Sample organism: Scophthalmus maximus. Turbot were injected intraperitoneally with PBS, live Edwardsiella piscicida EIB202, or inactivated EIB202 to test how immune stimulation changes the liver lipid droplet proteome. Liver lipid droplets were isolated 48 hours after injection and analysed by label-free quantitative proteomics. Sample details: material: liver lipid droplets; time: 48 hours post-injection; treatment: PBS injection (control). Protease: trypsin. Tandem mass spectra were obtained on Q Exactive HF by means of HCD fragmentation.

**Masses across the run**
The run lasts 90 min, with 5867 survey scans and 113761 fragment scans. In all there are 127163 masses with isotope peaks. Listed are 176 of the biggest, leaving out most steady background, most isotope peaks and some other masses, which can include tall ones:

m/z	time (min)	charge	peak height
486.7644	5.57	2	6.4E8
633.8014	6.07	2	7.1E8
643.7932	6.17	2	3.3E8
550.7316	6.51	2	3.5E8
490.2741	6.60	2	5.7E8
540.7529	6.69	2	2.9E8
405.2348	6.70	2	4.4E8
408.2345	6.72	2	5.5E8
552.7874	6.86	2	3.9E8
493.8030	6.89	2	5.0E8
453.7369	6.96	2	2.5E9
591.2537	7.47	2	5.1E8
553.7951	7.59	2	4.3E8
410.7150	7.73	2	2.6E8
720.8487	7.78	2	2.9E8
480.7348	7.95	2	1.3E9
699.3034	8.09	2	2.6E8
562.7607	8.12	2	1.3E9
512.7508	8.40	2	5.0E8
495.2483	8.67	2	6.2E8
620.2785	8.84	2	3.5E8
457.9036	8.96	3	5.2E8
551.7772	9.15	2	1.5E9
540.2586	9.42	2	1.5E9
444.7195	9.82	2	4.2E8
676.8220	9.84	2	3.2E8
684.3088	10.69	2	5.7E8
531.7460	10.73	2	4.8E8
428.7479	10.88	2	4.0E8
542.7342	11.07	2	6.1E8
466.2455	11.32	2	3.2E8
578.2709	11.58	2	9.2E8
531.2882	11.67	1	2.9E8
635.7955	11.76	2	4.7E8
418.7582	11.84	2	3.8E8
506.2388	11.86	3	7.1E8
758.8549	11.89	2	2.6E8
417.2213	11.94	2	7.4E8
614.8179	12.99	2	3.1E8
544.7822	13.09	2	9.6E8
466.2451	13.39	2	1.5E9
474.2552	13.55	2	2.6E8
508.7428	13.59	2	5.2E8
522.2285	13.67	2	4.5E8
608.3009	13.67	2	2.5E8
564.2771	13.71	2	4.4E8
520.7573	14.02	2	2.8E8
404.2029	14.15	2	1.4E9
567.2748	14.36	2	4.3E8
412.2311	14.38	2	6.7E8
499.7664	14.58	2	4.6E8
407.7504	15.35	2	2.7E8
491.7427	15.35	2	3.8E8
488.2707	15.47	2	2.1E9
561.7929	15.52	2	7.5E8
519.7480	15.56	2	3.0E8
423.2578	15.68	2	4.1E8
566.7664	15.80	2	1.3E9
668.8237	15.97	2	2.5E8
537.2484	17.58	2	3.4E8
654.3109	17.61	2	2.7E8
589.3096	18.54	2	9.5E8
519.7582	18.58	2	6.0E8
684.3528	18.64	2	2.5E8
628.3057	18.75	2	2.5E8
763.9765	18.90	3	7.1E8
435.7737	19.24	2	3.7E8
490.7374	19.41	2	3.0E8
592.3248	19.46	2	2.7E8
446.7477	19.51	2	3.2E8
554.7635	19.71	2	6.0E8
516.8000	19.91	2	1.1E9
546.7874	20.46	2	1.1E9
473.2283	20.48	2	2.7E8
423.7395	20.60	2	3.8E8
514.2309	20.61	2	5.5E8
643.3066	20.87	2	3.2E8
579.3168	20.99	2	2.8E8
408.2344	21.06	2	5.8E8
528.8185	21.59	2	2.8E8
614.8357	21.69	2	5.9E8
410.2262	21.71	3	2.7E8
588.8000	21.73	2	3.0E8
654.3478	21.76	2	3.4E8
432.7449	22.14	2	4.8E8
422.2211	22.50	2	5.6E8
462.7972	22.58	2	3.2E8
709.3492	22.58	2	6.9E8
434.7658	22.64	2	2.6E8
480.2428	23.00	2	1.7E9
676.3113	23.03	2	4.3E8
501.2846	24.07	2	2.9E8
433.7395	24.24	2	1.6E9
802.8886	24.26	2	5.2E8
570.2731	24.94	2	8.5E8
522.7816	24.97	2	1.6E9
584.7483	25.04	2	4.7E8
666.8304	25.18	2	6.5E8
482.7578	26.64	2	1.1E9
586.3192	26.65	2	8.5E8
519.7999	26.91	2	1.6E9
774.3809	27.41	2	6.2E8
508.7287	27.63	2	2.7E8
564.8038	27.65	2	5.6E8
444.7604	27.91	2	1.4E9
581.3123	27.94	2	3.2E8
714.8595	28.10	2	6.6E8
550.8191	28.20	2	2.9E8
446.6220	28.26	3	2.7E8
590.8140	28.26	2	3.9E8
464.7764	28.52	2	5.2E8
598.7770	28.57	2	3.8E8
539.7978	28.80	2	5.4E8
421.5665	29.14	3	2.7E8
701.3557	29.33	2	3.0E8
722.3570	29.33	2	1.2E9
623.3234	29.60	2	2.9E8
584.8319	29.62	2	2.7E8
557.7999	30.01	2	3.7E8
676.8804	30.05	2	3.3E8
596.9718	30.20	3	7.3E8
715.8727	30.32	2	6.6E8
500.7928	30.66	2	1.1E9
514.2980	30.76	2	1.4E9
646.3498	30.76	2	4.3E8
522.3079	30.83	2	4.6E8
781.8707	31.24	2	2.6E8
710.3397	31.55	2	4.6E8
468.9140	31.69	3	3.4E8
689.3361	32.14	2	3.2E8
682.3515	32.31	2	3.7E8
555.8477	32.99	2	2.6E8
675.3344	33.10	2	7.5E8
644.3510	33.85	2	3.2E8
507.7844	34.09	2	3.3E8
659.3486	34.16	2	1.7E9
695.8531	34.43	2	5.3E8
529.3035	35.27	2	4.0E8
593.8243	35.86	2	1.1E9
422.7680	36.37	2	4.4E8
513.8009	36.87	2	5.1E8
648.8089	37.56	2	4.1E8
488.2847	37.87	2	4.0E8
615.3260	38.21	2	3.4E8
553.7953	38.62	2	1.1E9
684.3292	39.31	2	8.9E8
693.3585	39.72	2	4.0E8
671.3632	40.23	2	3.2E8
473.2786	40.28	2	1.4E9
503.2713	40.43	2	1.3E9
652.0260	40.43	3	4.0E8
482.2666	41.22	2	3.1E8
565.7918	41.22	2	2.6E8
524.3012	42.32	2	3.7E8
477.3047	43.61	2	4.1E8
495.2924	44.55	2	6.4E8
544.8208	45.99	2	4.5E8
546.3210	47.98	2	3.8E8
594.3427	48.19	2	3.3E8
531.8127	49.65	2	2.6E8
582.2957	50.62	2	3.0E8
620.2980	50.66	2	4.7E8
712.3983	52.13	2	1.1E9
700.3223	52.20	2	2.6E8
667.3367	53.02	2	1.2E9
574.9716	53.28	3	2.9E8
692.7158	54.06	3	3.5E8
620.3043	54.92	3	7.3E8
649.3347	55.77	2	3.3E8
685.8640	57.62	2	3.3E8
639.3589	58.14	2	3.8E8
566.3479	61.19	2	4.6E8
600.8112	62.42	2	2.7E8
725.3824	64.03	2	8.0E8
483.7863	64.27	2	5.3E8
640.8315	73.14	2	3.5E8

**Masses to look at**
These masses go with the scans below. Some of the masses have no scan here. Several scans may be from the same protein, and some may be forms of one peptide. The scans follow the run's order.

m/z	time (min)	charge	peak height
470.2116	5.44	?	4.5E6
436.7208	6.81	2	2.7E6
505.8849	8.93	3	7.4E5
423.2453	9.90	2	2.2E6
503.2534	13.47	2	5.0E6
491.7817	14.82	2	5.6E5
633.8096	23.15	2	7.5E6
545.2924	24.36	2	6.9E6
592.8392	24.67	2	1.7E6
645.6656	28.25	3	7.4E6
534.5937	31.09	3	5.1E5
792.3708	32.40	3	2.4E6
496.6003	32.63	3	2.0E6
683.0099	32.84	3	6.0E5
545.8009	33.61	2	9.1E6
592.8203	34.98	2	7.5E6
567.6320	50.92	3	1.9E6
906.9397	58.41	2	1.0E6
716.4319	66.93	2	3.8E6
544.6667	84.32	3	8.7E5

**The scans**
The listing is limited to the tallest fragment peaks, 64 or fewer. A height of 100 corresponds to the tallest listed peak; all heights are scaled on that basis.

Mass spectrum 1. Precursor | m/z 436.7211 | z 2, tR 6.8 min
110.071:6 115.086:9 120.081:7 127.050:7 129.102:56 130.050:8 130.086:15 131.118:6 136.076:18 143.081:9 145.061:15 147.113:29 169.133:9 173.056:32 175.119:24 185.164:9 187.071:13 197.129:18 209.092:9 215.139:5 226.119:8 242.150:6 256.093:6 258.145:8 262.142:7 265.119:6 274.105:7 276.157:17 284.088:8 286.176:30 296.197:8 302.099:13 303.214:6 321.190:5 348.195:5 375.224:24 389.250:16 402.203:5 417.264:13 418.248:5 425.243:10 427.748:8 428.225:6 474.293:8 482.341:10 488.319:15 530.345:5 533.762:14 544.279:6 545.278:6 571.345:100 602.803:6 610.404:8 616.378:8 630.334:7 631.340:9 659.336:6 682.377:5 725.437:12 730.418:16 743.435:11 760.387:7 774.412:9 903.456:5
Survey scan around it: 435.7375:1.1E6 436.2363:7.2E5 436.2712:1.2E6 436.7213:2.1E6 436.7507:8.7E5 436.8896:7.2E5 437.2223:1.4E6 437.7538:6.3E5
Peptide call: DGEPVVEK
P(correct): 0.99
Protein: Malate dehydrogenase putative (SMAX5B_005074, A0A2U9BWF1)
Ion assignments:
y1-H2O 129.102
y1-NH3 130.086
a2 145.061
y1 147.113
b2 173.056
y2-H2O 258.145
a3 274.105
y2 276.157
b3-H2O 284.088
y5++ 286.176
internal-PVV 296.197
b3 302.099
y3 375.224
internal-EPVV 425.243
y4 474.293
y5 571.345
y6-H2O 682.377
Looks chimeric with: AANQVLTR, charge 2, m/z 436.75; its peaks: b2 143.081, y1 175.119, y3 389.250, y4 488.319, y5 616.378, y6 730.418

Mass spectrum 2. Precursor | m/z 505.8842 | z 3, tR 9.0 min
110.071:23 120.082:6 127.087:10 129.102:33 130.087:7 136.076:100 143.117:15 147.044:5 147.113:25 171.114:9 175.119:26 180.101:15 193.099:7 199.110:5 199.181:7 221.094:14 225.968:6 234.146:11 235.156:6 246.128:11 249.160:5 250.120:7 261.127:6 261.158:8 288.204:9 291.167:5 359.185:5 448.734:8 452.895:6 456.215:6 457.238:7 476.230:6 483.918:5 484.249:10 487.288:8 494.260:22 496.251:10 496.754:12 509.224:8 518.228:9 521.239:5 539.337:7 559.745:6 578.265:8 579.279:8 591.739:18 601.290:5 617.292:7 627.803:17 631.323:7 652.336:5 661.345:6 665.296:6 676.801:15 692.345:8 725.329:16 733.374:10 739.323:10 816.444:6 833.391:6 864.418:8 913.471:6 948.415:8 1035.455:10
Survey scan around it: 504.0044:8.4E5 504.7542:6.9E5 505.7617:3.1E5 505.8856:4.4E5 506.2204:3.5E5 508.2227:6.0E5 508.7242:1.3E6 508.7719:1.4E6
Peptide call: YGLM(+15.99)SDSDHPYSK
P(correct): 0.99
Protein: Putative pituitary tumor-transforming 1 protein-interacting protein-like (SMAX5B_013694, A0A2U9AZP5)
Ion assignments:
imm(H) 110.071
y1-H2O 129.102
y1-NH3 130.087
imm(Y) 136.076
internal-GL-CO 143.117
y1 147.113
internal-GL 171.114
a2 193.099
y3++ 199.110
b2 221.094
y2 234.146
internal-LM(+15.99) 261.127
y4 494.260
y9-H2O++ 509.224
y9++ 518.228
y10-CH4SO++ 559.745
y10++ 591.739
y5 631.323
y12++ 676.801
y7 833.391
y8 948.415
y9 1035.455

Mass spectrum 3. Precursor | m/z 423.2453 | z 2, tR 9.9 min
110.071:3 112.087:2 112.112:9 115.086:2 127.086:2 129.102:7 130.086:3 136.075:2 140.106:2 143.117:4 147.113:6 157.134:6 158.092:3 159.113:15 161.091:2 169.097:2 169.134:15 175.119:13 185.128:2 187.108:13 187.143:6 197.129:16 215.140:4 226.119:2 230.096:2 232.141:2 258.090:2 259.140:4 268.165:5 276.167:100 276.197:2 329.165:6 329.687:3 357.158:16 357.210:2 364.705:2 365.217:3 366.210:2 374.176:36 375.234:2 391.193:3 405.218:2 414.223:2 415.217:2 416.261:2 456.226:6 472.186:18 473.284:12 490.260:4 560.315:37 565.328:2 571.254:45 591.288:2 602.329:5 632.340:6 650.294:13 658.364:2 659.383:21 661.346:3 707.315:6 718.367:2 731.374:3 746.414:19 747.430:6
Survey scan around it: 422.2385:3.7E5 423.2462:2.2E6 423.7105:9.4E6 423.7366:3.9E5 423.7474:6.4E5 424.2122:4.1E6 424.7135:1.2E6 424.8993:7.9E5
Peptide call: VSVSGGAIR
P(correct): 0.99
Protein: Putative FH1/FH2 domain-containing protein 1-like (SMAX5B_008078, A0A2U9B061)
Ion assignments:
imm(R-NH3) 112.087
y1-NH3 158.092
a2 159.113
b2-H2O 169.097
y1 175.119
b2 187.108
b3-H2O 268.165
y8-H2O++ 364.705
y4 416.261
y5 473.284
y6 560.315
y7 659.383
y8 746.414

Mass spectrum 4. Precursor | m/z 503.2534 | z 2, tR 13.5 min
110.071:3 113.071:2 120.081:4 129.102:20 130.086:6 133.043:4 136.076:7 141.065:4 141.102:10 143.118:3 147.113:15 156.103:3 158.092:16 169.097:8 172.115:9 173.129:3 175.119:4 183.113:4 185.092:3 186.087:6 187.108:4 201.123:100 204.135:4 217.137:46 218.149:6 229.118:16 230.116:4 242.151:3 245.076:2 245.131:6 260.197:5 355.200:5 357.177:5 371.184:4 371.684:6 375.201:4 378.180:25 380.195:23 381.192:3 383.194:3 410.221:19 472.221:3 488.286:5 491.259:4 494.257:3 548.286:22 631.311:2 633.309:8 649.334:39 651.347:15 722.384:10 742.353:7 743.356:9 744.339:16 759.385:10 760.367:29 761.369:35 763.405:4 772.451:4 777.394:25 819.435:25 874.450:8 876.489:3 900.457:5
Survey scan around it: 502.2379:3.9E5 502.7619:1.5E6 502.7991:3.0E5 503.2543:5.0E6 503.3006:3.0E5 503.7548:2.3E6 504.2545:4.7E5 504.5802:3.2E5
Peptide call: DIQTGIC(+57.02)AK
P(correct): 0.98
Protein: Malate dehydrogenase putative (SMAX5B_005074, A0A2U9BWF1)
Ion assignments:
y1-H2O 129.102
y1-NH3 130.086
imm(C(cam)) 133.043
y1 147.113
a2 201.123
y2 218.149
b2 229.118
internal-QT 230.116
internal-IQ 242.151
b3 357.177
y3 378.180
y7-H2O++ 380.195
y5 548.286
y6 649.334
y7-H2O 759.385
y7-NH3 760.367
y7 777.394

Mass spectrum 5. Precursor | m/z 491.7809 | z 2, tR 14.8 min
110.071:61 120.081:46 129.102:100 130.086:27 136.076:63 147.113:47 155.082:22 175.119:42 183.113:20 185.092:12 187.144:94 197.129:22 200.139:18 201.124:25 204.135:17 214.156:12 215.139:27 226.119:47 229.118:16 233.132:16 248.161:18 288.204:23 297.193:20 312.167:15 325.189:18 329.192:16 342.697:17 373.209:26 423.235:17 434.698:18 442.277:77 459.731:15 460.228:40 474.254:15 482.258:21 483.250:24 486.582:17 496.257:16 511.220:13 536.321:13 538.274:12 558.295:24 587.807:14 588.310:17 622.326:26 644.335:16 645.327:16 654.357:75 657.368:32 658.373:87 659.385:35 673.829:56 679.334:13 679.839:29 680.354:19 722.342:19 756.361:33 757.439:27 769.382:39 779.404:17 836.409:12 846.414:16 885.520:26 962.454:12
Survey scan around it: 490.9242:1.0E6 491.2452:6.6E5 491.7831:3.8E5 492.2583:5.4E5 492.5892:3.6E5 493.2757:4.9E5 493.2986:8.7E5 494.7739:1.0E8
Peptide call: PGAVPVVSEK
P(correct): 0.98
Protein: DDB1- and CUL4-associated factor 13 (DCAF13, A0A8D3ABJ0)
Ion assignments:
y1-H2O 129.102
y1-NH3 130.086
y1 147.113
b2 155.082
b3 226.119
a4 297.193
b4 325.189
y6 658.373
y7 757.439
y9 885.520

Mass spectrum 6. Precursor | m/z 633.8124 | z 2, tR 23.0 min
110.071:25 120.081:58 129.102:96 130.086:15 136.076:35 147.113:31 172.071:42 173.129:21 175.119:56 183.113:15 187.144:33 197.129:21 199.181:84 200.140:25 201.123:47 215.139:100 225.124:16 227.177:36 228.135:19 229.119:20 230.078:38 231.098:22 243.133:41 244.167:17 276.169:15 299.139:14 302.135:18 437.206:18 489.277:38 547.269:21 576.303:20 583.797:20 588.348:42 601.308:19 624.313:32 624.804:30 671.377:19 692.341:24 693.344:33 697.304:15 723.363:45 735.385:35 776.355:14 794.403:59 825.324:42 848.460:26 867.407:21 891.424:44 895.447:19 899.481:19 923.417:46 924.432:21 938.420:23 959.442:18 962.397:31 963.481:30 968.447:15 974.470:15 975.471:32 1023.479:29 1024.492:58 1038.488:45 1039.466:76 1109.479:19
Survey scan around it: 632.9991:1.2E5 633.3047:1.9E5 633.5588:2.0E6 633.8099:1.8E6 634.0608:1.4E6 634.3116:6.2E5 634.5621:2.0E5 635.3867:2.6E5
Peptide call: ELTEAFTEAQK
P(correct): 0.98
Protein: [beta-adrenergic-receptor] kinase (F2P81_009312, A0A6A4T3B9)
Ion assignments:
imm(F) 120.081
y1-H2O 129.102
y1-NH3 130.086
y1 147.113
a2 215.139
b2-H2O 225.124
b2 243.133
internal-TEA 302.135
y5 576.303
prec-H2O++ 624.804
y6 723.363
y7 794.403
y9 1024.492

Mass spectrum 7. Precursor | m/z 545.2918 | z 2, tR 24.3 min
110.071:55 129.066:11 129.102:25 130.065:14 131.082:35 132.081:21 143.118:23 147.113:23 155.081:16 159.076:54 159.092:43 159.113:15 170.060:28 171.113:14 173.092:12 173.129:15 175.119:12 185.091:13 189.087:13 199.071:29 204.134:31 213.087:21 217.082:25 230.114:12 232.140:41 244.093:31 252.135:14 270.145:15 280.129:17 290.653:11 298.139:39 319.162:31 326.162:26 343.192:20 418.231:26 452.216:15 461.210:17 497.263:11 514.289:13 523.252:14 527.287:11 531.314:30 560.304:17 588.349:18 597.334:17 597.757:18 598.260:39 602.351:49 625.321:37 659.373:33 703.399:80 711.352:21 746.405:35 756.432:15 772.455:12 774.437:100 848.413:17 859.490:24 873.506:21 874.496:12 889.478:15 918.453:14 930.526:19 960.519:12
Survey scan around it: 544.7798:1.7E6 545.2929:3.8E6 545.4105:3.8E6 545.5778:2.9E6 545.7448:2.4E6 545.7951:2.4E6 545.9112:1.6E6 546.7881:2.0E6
Peptide call: ESVATALVDGK
P(correct): 0.99
Protein: Malate dehydrogenase putative (SMAX5B_005074, A0A2U9BWF1)
Ion assignments:
y1-H2O 129.102
y1 147.113
a2 189.087
b2-H2O 199.071
y2 204.134
b2 217.082
b3-H2O 298.139
y3 319.162
y4 418.231
y5-NH3 514.289
y5 531.314
y6 602.351
y7 703.399
y8-H2O 756.432
y8 774.437
y9 873.506

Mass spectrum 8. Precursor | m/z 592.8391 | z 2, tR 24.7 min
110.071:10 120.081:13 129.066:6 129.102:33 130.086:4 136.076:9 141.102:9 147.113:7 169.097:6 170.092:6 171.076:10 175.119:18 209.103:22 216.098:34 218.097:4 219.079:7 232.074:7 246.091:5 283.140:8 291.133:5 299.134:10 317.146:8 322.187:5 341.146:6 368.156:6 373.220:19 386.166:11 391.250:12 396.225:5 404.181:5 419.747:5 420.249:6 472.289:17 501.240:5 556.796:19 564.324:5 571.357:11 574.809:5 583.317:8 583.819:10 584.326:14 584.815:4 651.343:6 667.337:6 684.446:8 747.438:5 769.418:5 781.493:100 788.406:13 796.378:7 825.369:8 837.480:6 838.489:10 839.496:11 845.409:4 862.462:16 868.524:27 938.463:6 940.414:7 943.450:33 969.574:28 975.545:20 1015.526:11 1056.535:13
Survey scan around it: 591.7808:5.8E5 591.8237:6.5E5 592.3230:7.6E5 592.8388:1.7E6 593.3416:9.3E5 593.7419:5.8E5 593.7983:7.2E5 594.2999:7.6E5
Peptide call: TNTSPLVVPTR
P(correct): 0.99
Protein: Malate dehydrogenase putative (SMAX5B_005074, A0A2U9BWF1)
Ion assignments:
y1 175.119
b2 216.098
b3-H2O 299.134
b3 317.146
y3 373.220
b4-H2O 386.166
y7++ 391.250
b4 404.181
y4 472.289
y5 571.357
prec-NH3++ 584.326
y6 684.446
y7 781.493
y8 868.524
y9 969.574

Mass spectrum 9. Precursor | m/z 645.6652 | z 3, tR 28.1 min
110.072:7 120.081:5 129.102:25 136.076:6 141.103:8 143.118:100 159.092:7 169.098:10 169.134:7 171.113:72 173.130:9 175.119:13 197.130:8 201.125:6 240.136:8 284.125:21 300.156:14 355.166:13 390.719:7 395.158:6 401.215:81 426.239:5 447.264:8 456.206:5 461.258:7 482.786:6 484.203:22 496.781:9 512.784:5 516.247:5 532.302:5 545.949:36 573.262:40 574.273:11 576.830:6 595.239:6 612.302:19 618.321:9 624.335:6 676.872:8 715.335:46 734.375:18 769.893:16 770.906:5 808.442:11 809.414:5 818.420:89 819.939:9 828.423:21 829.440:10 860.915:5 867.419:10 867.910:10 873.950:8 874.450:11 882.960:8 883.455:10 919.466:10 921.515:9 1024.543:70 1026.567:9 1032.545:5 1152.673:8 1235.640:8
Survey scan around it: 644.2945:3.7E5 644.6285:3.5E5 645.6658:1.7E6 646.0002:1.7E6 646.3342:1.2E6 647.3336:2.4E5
Peptide call: GLEPADAEKPVLAAGDPER
P(correct): 0.99
Protein: Malate dehydrogenase putative (SMAX5B_005074, A0A2U9BWF1)
Ion assignments:
internal-PA-CO 141.103
a2 143.118
internal-PA 169.098
internal-PV-CO 169.134
b2 171.113
y1 175.119
internal-PV 197.130
internal-PAD 284.125
b3 300.156
y3 401.215
internal-PADAE 484.203
y4 516.247
y16+++ 545.949
y5 573.262
internal-PADAEK 612.302
y7 715.335
y14++ 734.375
y15++ 769.893
y16-H2O++ 809.414
y16++ 818.420
y8 828.423
y10 1024.543

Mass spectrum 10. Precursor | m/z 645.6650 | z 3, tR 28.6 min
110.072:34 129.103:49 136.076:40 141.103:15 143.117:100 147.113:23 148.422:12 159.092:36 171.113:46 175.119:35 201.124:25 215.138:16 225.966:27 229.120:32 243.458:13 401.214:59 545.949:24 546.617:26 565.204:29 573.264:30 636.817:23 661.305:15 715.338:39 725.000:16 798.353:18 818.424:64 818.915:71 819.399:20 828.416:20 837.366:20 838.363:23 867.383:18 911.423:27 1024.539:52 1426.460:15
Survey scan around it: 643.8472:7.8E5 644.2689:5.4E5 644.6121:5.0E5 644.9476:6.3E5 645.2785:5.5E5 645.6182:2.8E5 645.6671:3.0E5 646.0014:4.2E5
Same precursor as scan 9. Recurring here: scan 9's y1, y3, y5, y7, y8, y10, y16++ and y16+++.
Peptide call: GLEPADAEKPVLAAGDPER
P(correct): 0.90
Protein: Malate dehydrogenase putative (SMAX5B_005074, A0A2U9BWF1)
Ion assignments:
a2 143.117
b2 171.113
y1 175.119
y3 401.214
y16+++ 545.949
y5 573.264
y7 715.338
y16++ 818.424
y8 828.416
y10 1024.539

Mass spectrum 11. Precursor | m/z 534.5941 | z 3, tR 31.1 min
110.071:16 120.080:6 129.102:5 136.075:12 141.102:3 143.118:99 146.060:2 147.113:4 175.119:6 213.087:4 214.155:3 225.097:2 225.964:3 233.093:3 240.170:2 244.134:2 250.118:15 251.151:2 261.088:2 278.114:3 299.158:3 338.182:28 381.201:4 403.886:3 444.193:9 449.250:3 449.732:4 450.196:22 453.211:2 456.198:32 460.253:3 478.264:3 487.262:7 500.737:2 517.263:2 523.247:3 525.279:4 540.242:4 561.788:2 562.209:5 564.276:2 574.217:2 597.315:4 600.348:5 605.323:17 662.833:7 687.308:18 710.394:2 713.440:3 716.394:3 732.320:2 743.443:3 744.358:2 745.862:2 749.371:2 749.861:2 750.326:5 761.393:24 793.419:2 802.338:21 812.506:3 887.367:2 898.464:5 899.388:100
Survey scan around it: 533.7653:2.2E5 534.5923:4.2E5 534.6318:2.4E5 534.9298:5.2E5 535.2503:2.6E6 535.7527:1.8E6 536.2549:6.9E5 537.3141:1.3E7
Peptide call: NYDPTLHPFEVNR
P(correct): 0.99
Protein: DDB1- and CUL4-associated factor 13 (DCAF13, A0A8D3ABJ0)
Ion assignments:
imm(H) 110.071
imm(F) 120.080
imm(Y) 136.075
y1 175.119
a2 250.118
b2-NH3 261.088
b2 278.114
y6++ 381.201
y10+++ 403.886
internal-PTLH 449.250
y7++ 449.732
b5-NH3 574.217
y10++ 605.323
y11++ 662.833
b6-NH3 687.308
y12++ 744.358
y6 761.393
y7 898.464

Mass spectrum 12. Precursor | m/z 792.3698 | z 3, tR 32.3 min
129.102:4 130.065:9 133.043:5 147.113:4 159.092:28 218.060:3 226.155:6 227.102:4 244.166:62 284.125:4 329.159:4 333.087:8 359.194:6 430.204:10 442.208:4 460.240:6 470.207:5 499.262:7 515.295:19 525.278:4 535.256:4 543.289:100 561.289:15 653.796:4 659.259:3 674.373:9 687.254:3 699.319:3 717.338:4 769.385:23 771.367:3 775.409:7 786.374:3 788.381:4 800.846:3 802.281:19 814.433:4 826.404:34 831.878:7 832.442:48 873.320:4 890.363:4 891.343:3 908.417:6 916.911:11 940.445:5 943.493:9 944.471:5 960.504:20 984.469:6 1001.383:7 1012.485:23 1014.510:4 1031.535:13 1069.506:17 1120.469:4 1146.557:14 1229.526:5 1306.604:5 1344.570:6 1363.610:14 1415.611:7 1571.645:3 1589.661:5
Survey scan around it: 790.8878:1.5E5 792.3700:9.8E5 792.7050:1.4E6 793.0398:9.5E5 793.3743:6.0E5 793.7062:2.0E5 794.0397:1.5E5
Peptide call: RGDTIPEGWGC(+57.02)DAQGTLTTDPK
P(correct): 0.99
Protein: Malate dehydrogenase putative (SMAX5B_005074, A0A2U9BWF1)
Ion assignments:
y1-H2O 129.102
imm(C(cam)) 133.043
y1 147.113
imm(W) 159.092
internal-GC(+57.02) 218.060
y2-H2O 226.155
internal-PE 227.102
y2 244.166
internal-PEG 284.125
b3 329.159
internal-GC(+57.02)D 333.087
y3 359.194
b4 430.204
y4 460.240
internal-PEGW 470.207
a5 515.295
b5-H2O 525.278
b10++ 535.256
b5 543.289
y5 561.289
y12++ 653.796
y6 674.373
internal-PEGWGC(+57.02) 687.254
b7 769.385
prec-H2O+++ 786.374
b15++ 800.846
y8-H2O 814.433
b8 826.404
y8 832.442
y17++ 916.911
y9 960.504
b9 1012.485
y10-NH3 1014.510
y10 1031.535
b10 1069.506
y11 1146.557
b11 1229.526
y12 1306.604
b12 1344.570
y13 1363.610
b13 1415.611

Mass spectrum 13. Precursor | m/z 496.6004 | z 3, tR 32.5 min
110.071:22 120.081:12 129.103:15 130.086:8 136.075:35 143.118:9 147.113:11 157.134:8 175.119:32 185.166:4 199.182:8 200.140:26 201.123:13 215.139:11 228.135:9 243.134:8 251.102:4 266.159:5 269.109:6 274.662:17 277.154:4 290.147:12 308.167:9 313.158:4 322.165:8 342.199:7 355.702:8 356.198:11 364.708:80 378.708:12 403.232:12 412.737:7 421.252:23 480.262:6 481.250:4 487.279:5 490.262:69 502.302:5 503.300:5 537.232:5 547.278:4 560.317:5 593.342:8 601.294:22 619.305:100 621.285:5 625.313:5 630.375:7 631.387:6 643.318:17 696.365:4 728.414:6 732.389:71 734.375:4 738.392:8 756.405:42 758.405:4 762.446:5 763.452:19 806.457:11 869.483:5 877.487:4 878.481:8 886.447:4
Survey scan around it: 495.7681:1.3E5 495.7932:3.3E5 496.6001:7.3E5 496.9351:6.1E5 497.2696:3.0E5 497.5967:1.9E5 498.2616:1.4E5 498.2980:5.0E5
Peptide call: HKVDYLLESLDR
P(correct): 0.99
Protein: Putative FH1/FH2 domain-containing protein 1-like (SMAX5B_008078, A0A2U9B061)
Ion assignments:
imm(H) 110.071
imm(Y) 136.075
y1 175.119
internal-SL 201.123
internal-LE-CO 215.139
internal-LE 243.134
b2 266.159
internal-YL 277.154
y2 290.147
b5-H2O++ 313.158
b5++ 322.165
b6++ 378.708
y3 403.232
b4 480.262
y4 490.262
y5-H2O 601.294
y5 619.305
b5-H2O 625.313
b5 643.318
a6 728.414
y6 732.389
b6-H2O 738.392
b6 756.405
b7 869.483

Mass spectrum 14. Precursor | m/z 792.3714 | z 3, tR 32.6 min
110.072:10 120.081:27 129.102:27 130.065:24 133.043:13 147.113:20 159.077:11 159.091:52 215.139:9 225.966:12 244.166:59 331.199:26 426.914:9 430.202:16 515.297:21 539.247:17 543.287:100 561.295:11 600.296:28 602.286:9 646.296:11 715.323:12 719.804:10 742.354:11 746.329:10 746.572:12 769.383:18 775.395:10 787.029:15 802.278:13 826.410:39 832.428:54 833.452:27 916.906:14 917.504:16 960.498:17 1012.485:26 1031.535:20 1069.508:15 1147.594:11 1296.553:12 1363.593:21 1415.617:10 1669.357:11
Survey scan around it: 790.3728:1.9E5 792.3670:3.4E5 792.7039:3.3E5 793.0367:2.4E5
The same precursor as scan 12 and at about the same time. Recurring here: that scan's y1, y2, y5, y8, y9, y10, y13 and y17++.
Peptide call: RGDTIPEGWGC(+57.02)DAQGTLTTDPK
P(correct): 0.99
Protein: Malate dehydrogenase putative (SMAX5B_005074, A0A2U9BWF1)
Ion assignments:
y1-H2O 129.102
imm(C(cam)) 133.043
y1 147.113
internal-GT 159.077
imm(W) 159.091
internal-TI 215.139
y2 244.166
b4 430.202
b5 543.287
y5 561.295
b7 769.383
b8 826.410
y8 832.428
y17++ 916.906
y9 960.498
b9 1012.485
y10 1031.535
b10 1069.508
y13 1363.593
b13 1415.617

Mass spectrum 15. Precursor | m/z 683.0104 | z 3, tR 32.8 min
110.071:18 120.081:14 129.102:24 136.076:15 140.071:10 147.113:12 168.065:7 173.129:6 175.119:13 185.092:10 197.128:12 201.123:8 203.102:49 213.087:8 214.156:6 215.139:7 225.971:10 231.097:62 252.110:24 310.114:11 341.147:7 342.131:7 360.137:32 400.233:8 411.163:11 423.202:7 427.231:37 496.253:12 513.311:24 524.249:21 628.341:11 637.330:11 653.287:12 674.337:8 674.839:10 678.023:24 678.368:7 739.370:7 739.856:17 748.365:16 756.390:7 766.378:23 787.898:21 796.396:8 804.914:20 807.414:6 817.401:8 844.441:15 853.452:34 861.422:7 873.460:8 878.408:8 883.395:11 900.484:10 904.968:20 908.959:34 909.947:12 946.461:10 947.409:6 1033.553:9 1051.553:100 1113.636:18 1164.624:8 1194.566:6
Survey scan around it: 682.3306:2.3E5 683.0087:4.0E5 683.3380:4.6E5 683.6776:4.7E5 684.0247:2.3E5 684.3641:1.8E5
Peptide call: TEEITGDHIPTPQDLPQR
P(correct): 0.99
Protein: Putative cAMP-regulated phosphoprotein 19-A-like (SMAX5B_013164, A0A2U9BD06)
Ion assignments:
imm(H) 110.071
y1 175.119
internal-IT-H2O 197.128
a2 203.102
b2-H2O 213.087
internal-IT 215.139
b2 231.097
internal-GDH 310.114
internal-PQD 341.147
b3-H2O 342.131
b3 360.137
y3 400.233
internal-TGDH 411.163
y7++ 427.231
y4 513.311
y5 628.341
y6-NH3 739.370
y6 756.390
y14++ 787.898
y15++ 844.441
y7 853.452
y16++ 908.959
y9-H2O 1033.553
y9 1051.553
y10 1164.624
b11 1194.566

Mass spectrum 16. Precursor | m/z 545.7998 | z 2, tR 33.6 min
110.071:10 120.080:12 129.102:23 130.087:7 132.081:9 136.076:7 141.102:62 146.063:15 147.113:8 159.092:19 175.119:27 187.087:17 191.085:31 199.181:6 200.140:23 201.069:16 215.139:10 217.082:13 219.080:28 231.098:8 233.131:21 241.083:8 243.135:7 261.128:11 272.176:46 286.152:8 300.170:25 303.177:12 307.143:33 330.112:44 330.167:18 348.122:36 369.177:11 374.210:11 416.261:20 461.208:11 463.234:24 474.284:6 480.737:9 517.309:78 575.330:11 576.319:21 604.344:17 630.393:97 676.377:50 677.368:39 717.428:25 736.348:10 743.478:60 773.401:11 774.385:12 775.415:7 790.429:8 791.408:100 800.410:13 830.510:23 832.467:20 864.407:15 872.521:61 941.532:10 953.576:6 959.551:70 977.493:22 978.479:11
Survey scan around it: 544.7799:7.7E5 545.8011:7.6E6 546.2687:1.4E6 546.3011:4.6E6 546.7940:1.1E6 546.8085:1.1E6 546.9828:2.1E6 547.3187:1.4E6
Peptide call: MSELLTIQR
P(correct): 0.99
Protein: Malate dehydrogenase putative (SMAX5B_005074, A0A2U9BWF1)
Ion assignments:
y1 175.119
a2 191.085
b2-H2O 201.069
internal-LT 215.139
internal-SE 217.082
b2 219.080
internal-EL 243.135
y2-NH3 286.152
y2 303.177
b3-H2O 330.112
internal-SEL 330.167
b3 348.122
y3 416.261
b4 461.208
y4 517.309
y5 630.393
y6 743.478
y7 872.521
y8 959.551
Looks chimeric with: LWNTLGVC(+57.02)K, charge 2, m/z 545.79; its peaks: y1 147.113, b2 300.170, y2 307.143, y4 463.234, y5 576.319, y6 677.368, y7 791.408, y8 977.493

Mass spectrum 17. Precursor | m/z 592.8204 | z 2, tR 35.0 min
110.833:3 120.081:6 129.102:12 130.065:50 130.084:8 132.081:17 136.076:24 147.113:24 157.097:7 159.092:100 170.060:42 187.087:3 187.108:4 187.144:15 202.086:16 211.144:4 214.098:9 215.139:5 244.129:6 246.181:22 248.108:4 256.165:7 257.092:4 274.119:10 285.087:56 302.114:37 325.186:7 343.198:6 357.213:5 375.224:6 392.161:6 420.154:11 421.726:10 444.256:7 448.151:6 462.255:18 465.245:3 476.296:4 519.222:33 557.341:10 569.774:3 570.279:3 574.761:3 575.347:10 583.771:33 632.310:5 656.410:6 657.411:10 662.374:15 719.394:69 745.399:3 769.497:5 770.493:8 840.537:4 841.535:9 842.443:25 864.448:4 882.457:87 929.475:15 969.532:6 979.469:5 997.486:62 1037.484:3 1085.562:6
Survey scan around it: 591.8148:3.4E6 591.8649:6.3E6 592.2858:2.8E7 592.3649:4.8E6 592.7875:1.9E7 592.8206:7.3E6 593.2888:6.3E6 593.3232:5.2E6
Peptide call: VGVSPLLPC(+57.02)DK
P(correct): 0.99
Protein: Malate dehydrogenase putative (SMAX5B_005074, A0A2U9BWF1)
Ion assignments:
a2 129.102
y1-NH3 130.084
y1 147.113
b2 157.097
y2-H2O 244.129
b3 256.165
b4-H2O 325.186
b4 343.198
y7++ 421.726
y8++ 465.245
y4 519.222
y5 632.310
y6 745.399
y7 842.443
y8 929.475
y10 1085.562
Looks chimeric with: WDYGSLSEVK, charge 2, m/z 592.29; its peaks: y2 246.181, b2 302.114, y3 375.224, y4 462.255, y6 662.374, y7 719.394, y8 882.457, y9 997.486

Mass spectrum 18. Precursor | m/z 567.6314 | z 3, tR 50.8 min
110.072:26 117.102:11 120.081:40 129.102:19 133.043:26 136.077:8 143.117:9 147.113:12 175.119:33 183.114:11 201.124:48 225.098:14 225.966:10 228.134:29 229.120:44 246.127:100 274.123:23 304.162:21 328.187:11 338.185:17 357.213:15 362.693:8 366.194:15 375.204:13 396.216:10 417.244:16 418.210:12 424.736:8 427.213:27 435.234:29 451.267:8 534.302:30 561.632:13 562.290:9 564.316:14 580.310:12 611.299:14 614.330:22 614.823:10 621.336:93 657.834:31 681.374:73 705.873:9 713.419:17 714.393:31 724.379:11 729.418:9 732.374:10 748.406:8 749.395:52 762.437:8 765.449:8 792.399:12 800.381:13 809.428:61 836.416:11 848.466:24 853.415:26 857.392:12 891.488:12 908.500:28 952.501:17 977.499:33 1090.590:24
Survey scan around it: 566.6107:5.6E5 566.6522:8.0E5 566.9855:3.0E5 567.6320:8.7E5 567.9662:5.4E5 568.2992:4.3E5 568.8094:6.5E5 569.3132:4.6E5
Peptide call: C(+57.02)LISHLEVQGFIER
P(correct): 0.99
Protein: Malate dehydrogenase putative (SMAX5B_005074, A0A2U9BWF1)
Ion assignments:
imm(H) 110.072
imm(F) 120.081
a1 133.043
y1 175.119
internal-IS-H2O 183.114
internal-IS 201.124
internal-SH 225.098
internal-VQ 228.134
internal-EV 229.120
a2 246.127
b2 274.123
y2 304.162
internal-ISH 338.185
b6++ 362.693
y6-H2O++ 366.194
y6++ 375.204
y3 417.244
b7-H2O++ 418.210
y7++ 424.736
b7++ 427.213
internal-LISH 451.267
prec-H2O+++ 561.632
y4 564.316
b5 611.299
y10++ 614.330
y5 621.336
y11++ 657.834
y12-NH3++ 705.873
y12++ 714.393
b6 724.379
y6-NH3 732.374
y6 749.395
y7 848.466
b7 853.415
b8 952.501
y8 977.499
y9 1090.590

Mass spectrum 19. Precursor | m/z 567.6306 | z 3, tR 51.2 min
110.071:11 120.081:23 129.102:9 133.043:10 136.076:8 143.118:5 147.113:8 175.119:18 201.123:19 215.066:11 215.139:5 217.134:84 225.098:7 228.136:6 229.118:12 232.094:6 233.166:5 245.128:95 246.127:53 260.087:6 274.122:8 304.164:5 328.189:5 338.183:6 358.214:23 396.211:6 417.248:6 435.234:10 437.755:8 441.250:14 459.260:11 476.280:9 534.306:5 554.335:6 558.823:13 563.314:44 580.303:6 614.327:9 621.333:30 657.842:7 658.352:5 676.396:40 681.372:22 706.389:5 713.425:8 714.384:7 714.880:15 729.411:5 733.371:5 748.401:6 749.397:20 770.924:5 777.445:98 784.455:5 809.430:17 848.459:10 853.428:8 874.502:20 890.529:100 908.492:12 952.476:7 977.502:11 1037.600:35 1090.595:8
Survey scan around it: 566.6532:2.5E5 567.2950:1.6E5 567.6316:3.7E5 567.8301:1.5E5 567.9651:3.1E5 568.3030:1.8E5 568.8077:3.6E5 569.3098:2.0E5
Same precursor as scan 18 and at about the same time. The peaks in common include that scan's y5, y6, y7, y8, y9, y10++, y11++ and y12++.
Peptide call: C(+57.02)LISHLEVQGFIER
P(correct): 0.99
Protein: Malate dehydrogenase putative (SMAX5B_005074, A0A2U9BWF1)
Ion assignments:
imm(H) 110.071
imm(F) 120.081
a1 133.043
y1 175.119
a2 246.127
b2 274.122
y2 304.164
internal-ISH 338.183
y3 417.248
y10++ 614.327
y5 621.333
y11++ 657.842
y12++ 714.384
y6 749.397
y13++ 770.924
y7 848.459
b7 853.428
b8 952.476
y8 977.502
y9 1090.595

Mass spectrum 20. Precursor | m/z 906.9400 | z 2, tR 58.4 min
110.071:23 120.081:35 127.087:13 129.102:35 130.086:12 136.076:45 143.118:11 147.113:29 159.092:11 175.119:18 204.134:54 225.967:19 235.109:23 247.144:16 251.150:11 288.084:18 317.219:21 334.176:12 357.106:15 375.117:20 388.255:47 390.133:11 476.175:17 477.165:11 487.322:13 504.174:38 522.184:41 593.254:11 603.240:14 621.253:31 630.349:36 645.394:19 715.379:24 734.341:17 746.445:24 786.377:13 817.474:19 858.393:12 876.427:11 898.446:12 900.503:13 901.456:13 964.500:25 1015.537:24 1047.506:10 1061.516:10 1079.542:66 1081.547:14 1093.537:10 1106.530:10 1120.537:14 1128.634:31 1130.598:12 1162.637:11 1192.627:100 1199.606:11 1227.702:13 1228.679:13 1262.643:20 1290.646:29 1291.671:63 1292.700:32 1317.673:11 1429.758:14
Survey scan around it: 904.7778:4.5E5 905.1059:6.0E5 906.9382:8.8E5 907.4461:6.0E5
Peptide call: DGDSFVLDM(+15.99)ATSAVALGK
P(correct): 0.99
Protein: Malate dehydrogenase putative (SMAX5B_005074, A0A2U9BWF1)
Ion assignments:
imm(F) 120.081
y1-H2O 129.102
y1-NH3 130.086
y1 147.113
y2 204.134
internal-SF 235.109
internal-FV 247.144
b3 288.084
y3 317.219
internal-SFV 334.176
b4-H2O 357.106
b4 375.117
y4 388.255
y5 487.322
b5-H2O 504.174
b5 522.184
a6 593.254
b6-H2O 603.240
b6 621.253
y7 645.394
b7 734.341
y8 746.445
y9 817.474
y10 964.500
y11-CH4SO 1015.537
y11-H2O 1061.516
y11 1079.542
y12-CH4SO 1128.634
y12 1192.627
y13-CH4SO 1227.702
y13 1291.671

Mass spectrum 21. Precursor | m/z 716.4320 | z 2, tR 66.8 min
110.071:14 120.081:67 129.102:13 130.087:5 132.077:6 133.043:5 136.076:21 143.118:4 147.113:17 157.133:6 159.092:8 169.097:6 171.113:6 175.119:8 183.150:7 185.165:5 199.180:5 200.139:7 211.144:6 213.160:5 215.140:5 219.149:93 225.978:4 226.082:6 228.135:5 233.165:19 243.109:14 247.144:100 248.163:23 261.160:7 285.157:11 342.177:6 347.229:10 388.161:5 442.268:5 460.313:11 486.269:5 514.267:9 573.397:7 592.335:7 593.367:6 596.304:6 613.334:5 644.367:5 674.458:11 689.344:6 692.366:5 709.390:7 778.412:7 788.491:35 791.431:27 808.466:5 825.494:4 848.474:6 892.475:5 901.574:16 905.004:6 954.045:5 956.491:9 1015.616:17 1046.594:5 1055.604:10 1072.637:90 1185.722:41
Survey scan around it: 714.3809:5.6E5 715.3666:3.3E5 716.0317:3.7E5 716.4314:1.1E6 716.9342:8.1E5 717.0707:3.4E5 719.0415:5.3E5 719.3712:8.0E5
Peptide call: VFIGNLNTLLVTK
P(correct): 0.99
Protein: Putative FH1/FH2 domain-containing protein 1-like (SMAX5B_008078, A0A2U9B061)
Ion assignments:
imm(F) 120.081
y1-H2O 129.102
y1-NH3 130.087
internal-IG-CO 143.118
y1 147.113
internal-IG 171.113
internal-LV-CO 185.165
internal-NL-CO 200.139
internal-LV 213.160
internal-TL 215.140
a2 219.149
internal-NL 228.135
internal-FI-CO 233.165
b2 247.144
y2 248.163
internal-FI 261.160
internal-IGN 285.157
internal-NLN 342.177
y3 347.229
internal-LNTL 442.268
y4 460.313
b5-NH3 514.267
y5 573.397
y11++ 593.367
y7 788.491
y8 901.574
y9 1015.616
y10-NH3 1055.604
y10 1072.637
y11 1185.722

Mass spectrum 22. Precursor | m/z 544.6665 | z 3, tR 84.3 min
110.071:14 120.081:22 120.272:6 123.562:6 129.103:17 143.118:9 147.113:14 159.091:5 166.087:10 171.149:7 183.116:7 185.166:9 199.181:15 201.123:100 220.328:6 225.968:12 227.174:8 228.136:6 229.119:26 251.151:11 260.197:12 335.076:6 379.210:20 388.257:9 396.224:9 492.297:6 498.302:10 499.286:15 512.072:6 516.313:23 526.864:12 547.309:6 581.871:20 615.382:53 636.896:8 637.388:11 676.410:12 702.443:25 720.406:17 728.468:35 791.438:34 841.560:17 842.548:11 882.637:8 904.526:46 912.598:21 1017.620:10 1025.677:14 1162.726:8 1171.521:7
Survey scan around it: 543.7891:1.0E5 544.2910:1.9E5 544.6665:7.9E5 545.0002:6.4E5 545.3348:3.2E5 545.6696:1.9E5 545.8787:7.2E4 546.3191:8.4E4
Peptide call: DLLQHLALLVQQLK
P(correct): 0.99
Protein: Carboxyl-terminal PDZ ligand of neuronal nitric oxide synthase protein (F2P81_016221, A0A6A4S8X4)
Ion assignments:
imm(H) 110.071
y1-H2O 129.103
y1 147.113
internal-LL-CO 199.181
a2 201.123
internal-LL 227.174
internal-VQ 228.136
b2 229.119
internal-HL 251.151
y2 260.197
internal-LQH 379.210
y3 388.257
b7++ 396.224
internal-LLQH 492.297
y4-H2O 498.302
y4-NH3 499.286
y4 516.313
y10++ 581.871
y5 615.382
y11-NH3++ 637.388
y12++ 702.443
b6 720.406
y6 728.468
b7 791.438
y7 841.560
b8 904.526
y8 912.598
b9 1017.620
y9 1025.677
y10 1162.726

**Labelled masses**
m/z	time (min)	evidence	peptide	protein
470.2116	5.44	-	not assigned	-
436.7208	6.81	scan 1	DGEPVVEK	Malate dehydrogenase putative (A0A2U9BWF1)
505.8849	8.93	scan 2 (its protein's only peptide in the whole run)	YGLM(+15.99)SDSDHPYSK	Putative pituitary tumor-transforming 1 protein-interacting protein-like (A0A2U9AZP5) (rests on one peptide)
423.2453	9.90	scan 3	VSVSGGAIR	Putative FH1/FH2 domain-containing protein 1-like (A0A2U9B061)
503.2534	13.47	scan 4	DIQTGIC(+57.02)AK	Malate dehydrogenase putative (A0A2U9BWF1)
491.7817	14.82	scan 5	PGAVPVVSEK	DCAF13
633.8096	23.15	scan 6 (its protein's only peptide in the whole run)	ELTEAFTEAQK	[beta-adrenergic-receptor] kinase (A0A6A4T3B9) (rests on one peptide)
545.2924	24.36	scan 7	ESVATALVDGK	Malate dehydrogenase putative (A0A2U9BWF1)
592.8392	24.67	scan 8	TNTSPLVVPTR	Malate dehydrogenase putative (A0A2U9BWF1)
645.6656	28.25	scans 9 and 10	GLEPADAEKPVLAAGDPER	Malate dehydrogenase putative (A0A2U9BWF1)
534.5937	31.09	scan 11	NYDPTLHPFEVNR	DCAF13
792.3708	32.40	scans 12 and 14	RGDTIPEGWGC(+57.02)DAQGTLTTDPK	Malate dehydrogenase putative (A0A2U9BWF1)
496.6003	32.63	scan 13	HKVDYLLESLDR	Putative FH1/FH2 domain-containing protein 1-like (A0A2U9B061)
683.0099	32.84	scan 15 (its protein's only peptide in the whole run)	TEEITGDHIPTPQDLPQR	Putative cAMP-regulated phosphoprotein 19-A-like (A0A2U9BD06) (rests on one peptide)
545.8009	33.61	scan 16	MSELLTIQR	Malate dehydrogenase putative (A0A2U9BWF1)
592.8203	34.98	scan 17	VGVSPLLPC(+57.02)DK	Malate dehydrogenase putative (A0A2U9BWF1)
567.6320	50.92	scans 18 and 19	C(+57.02)LISHLEVQGFIER	Malate dehydrogenase putative (A0A2U9BWF1)
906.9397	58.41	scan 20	DGDSFVLDM(+15.99)ATSAVALGK	Malate dehydrogenase putative (A0A2U9BWF1)
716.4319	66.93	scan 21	VFIGNLNTLLVTK	Putative FH1/FH2 domain-containing protein 1-like (A0A2U9B061)
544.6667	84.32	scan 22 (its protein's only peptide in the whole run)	DLLQHLALLVQQLK	Carboxyl-terminal PDZ ligand of neuronal nitric oxide synthase protein (A0A6A4S8X4) (rests on one peptide)

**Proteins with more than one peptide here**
- Scans 1, 4, 7, 8, 9, 10, 12, 14, 16, 17, 18, 19 and 20: 10 peptides of Malate dehydrogenase putative (SMAX5B_005074, A0A2U9BWF1). These scans cover residues 4-17, 58-85, 141-151, 170-187, 194-215, 292-319 and 348-358 of its 363 residues.
- Scans 3, 13 and 21: 3 peptides of Putative FH1/FH2 domain-containing protein 1-like (SMAX5B_008078, A0A2U9B061). These scans cover residues 596-608, 726-734 and 771-782 of its 880 residues.
- Scans 5 and 11: 2 peptides of DDB1- and CUL4-associated factor 13 (DCAF13, A0A8D3ABJ0). These scans cover residues 27-39 and 433-442 of its 451 residues.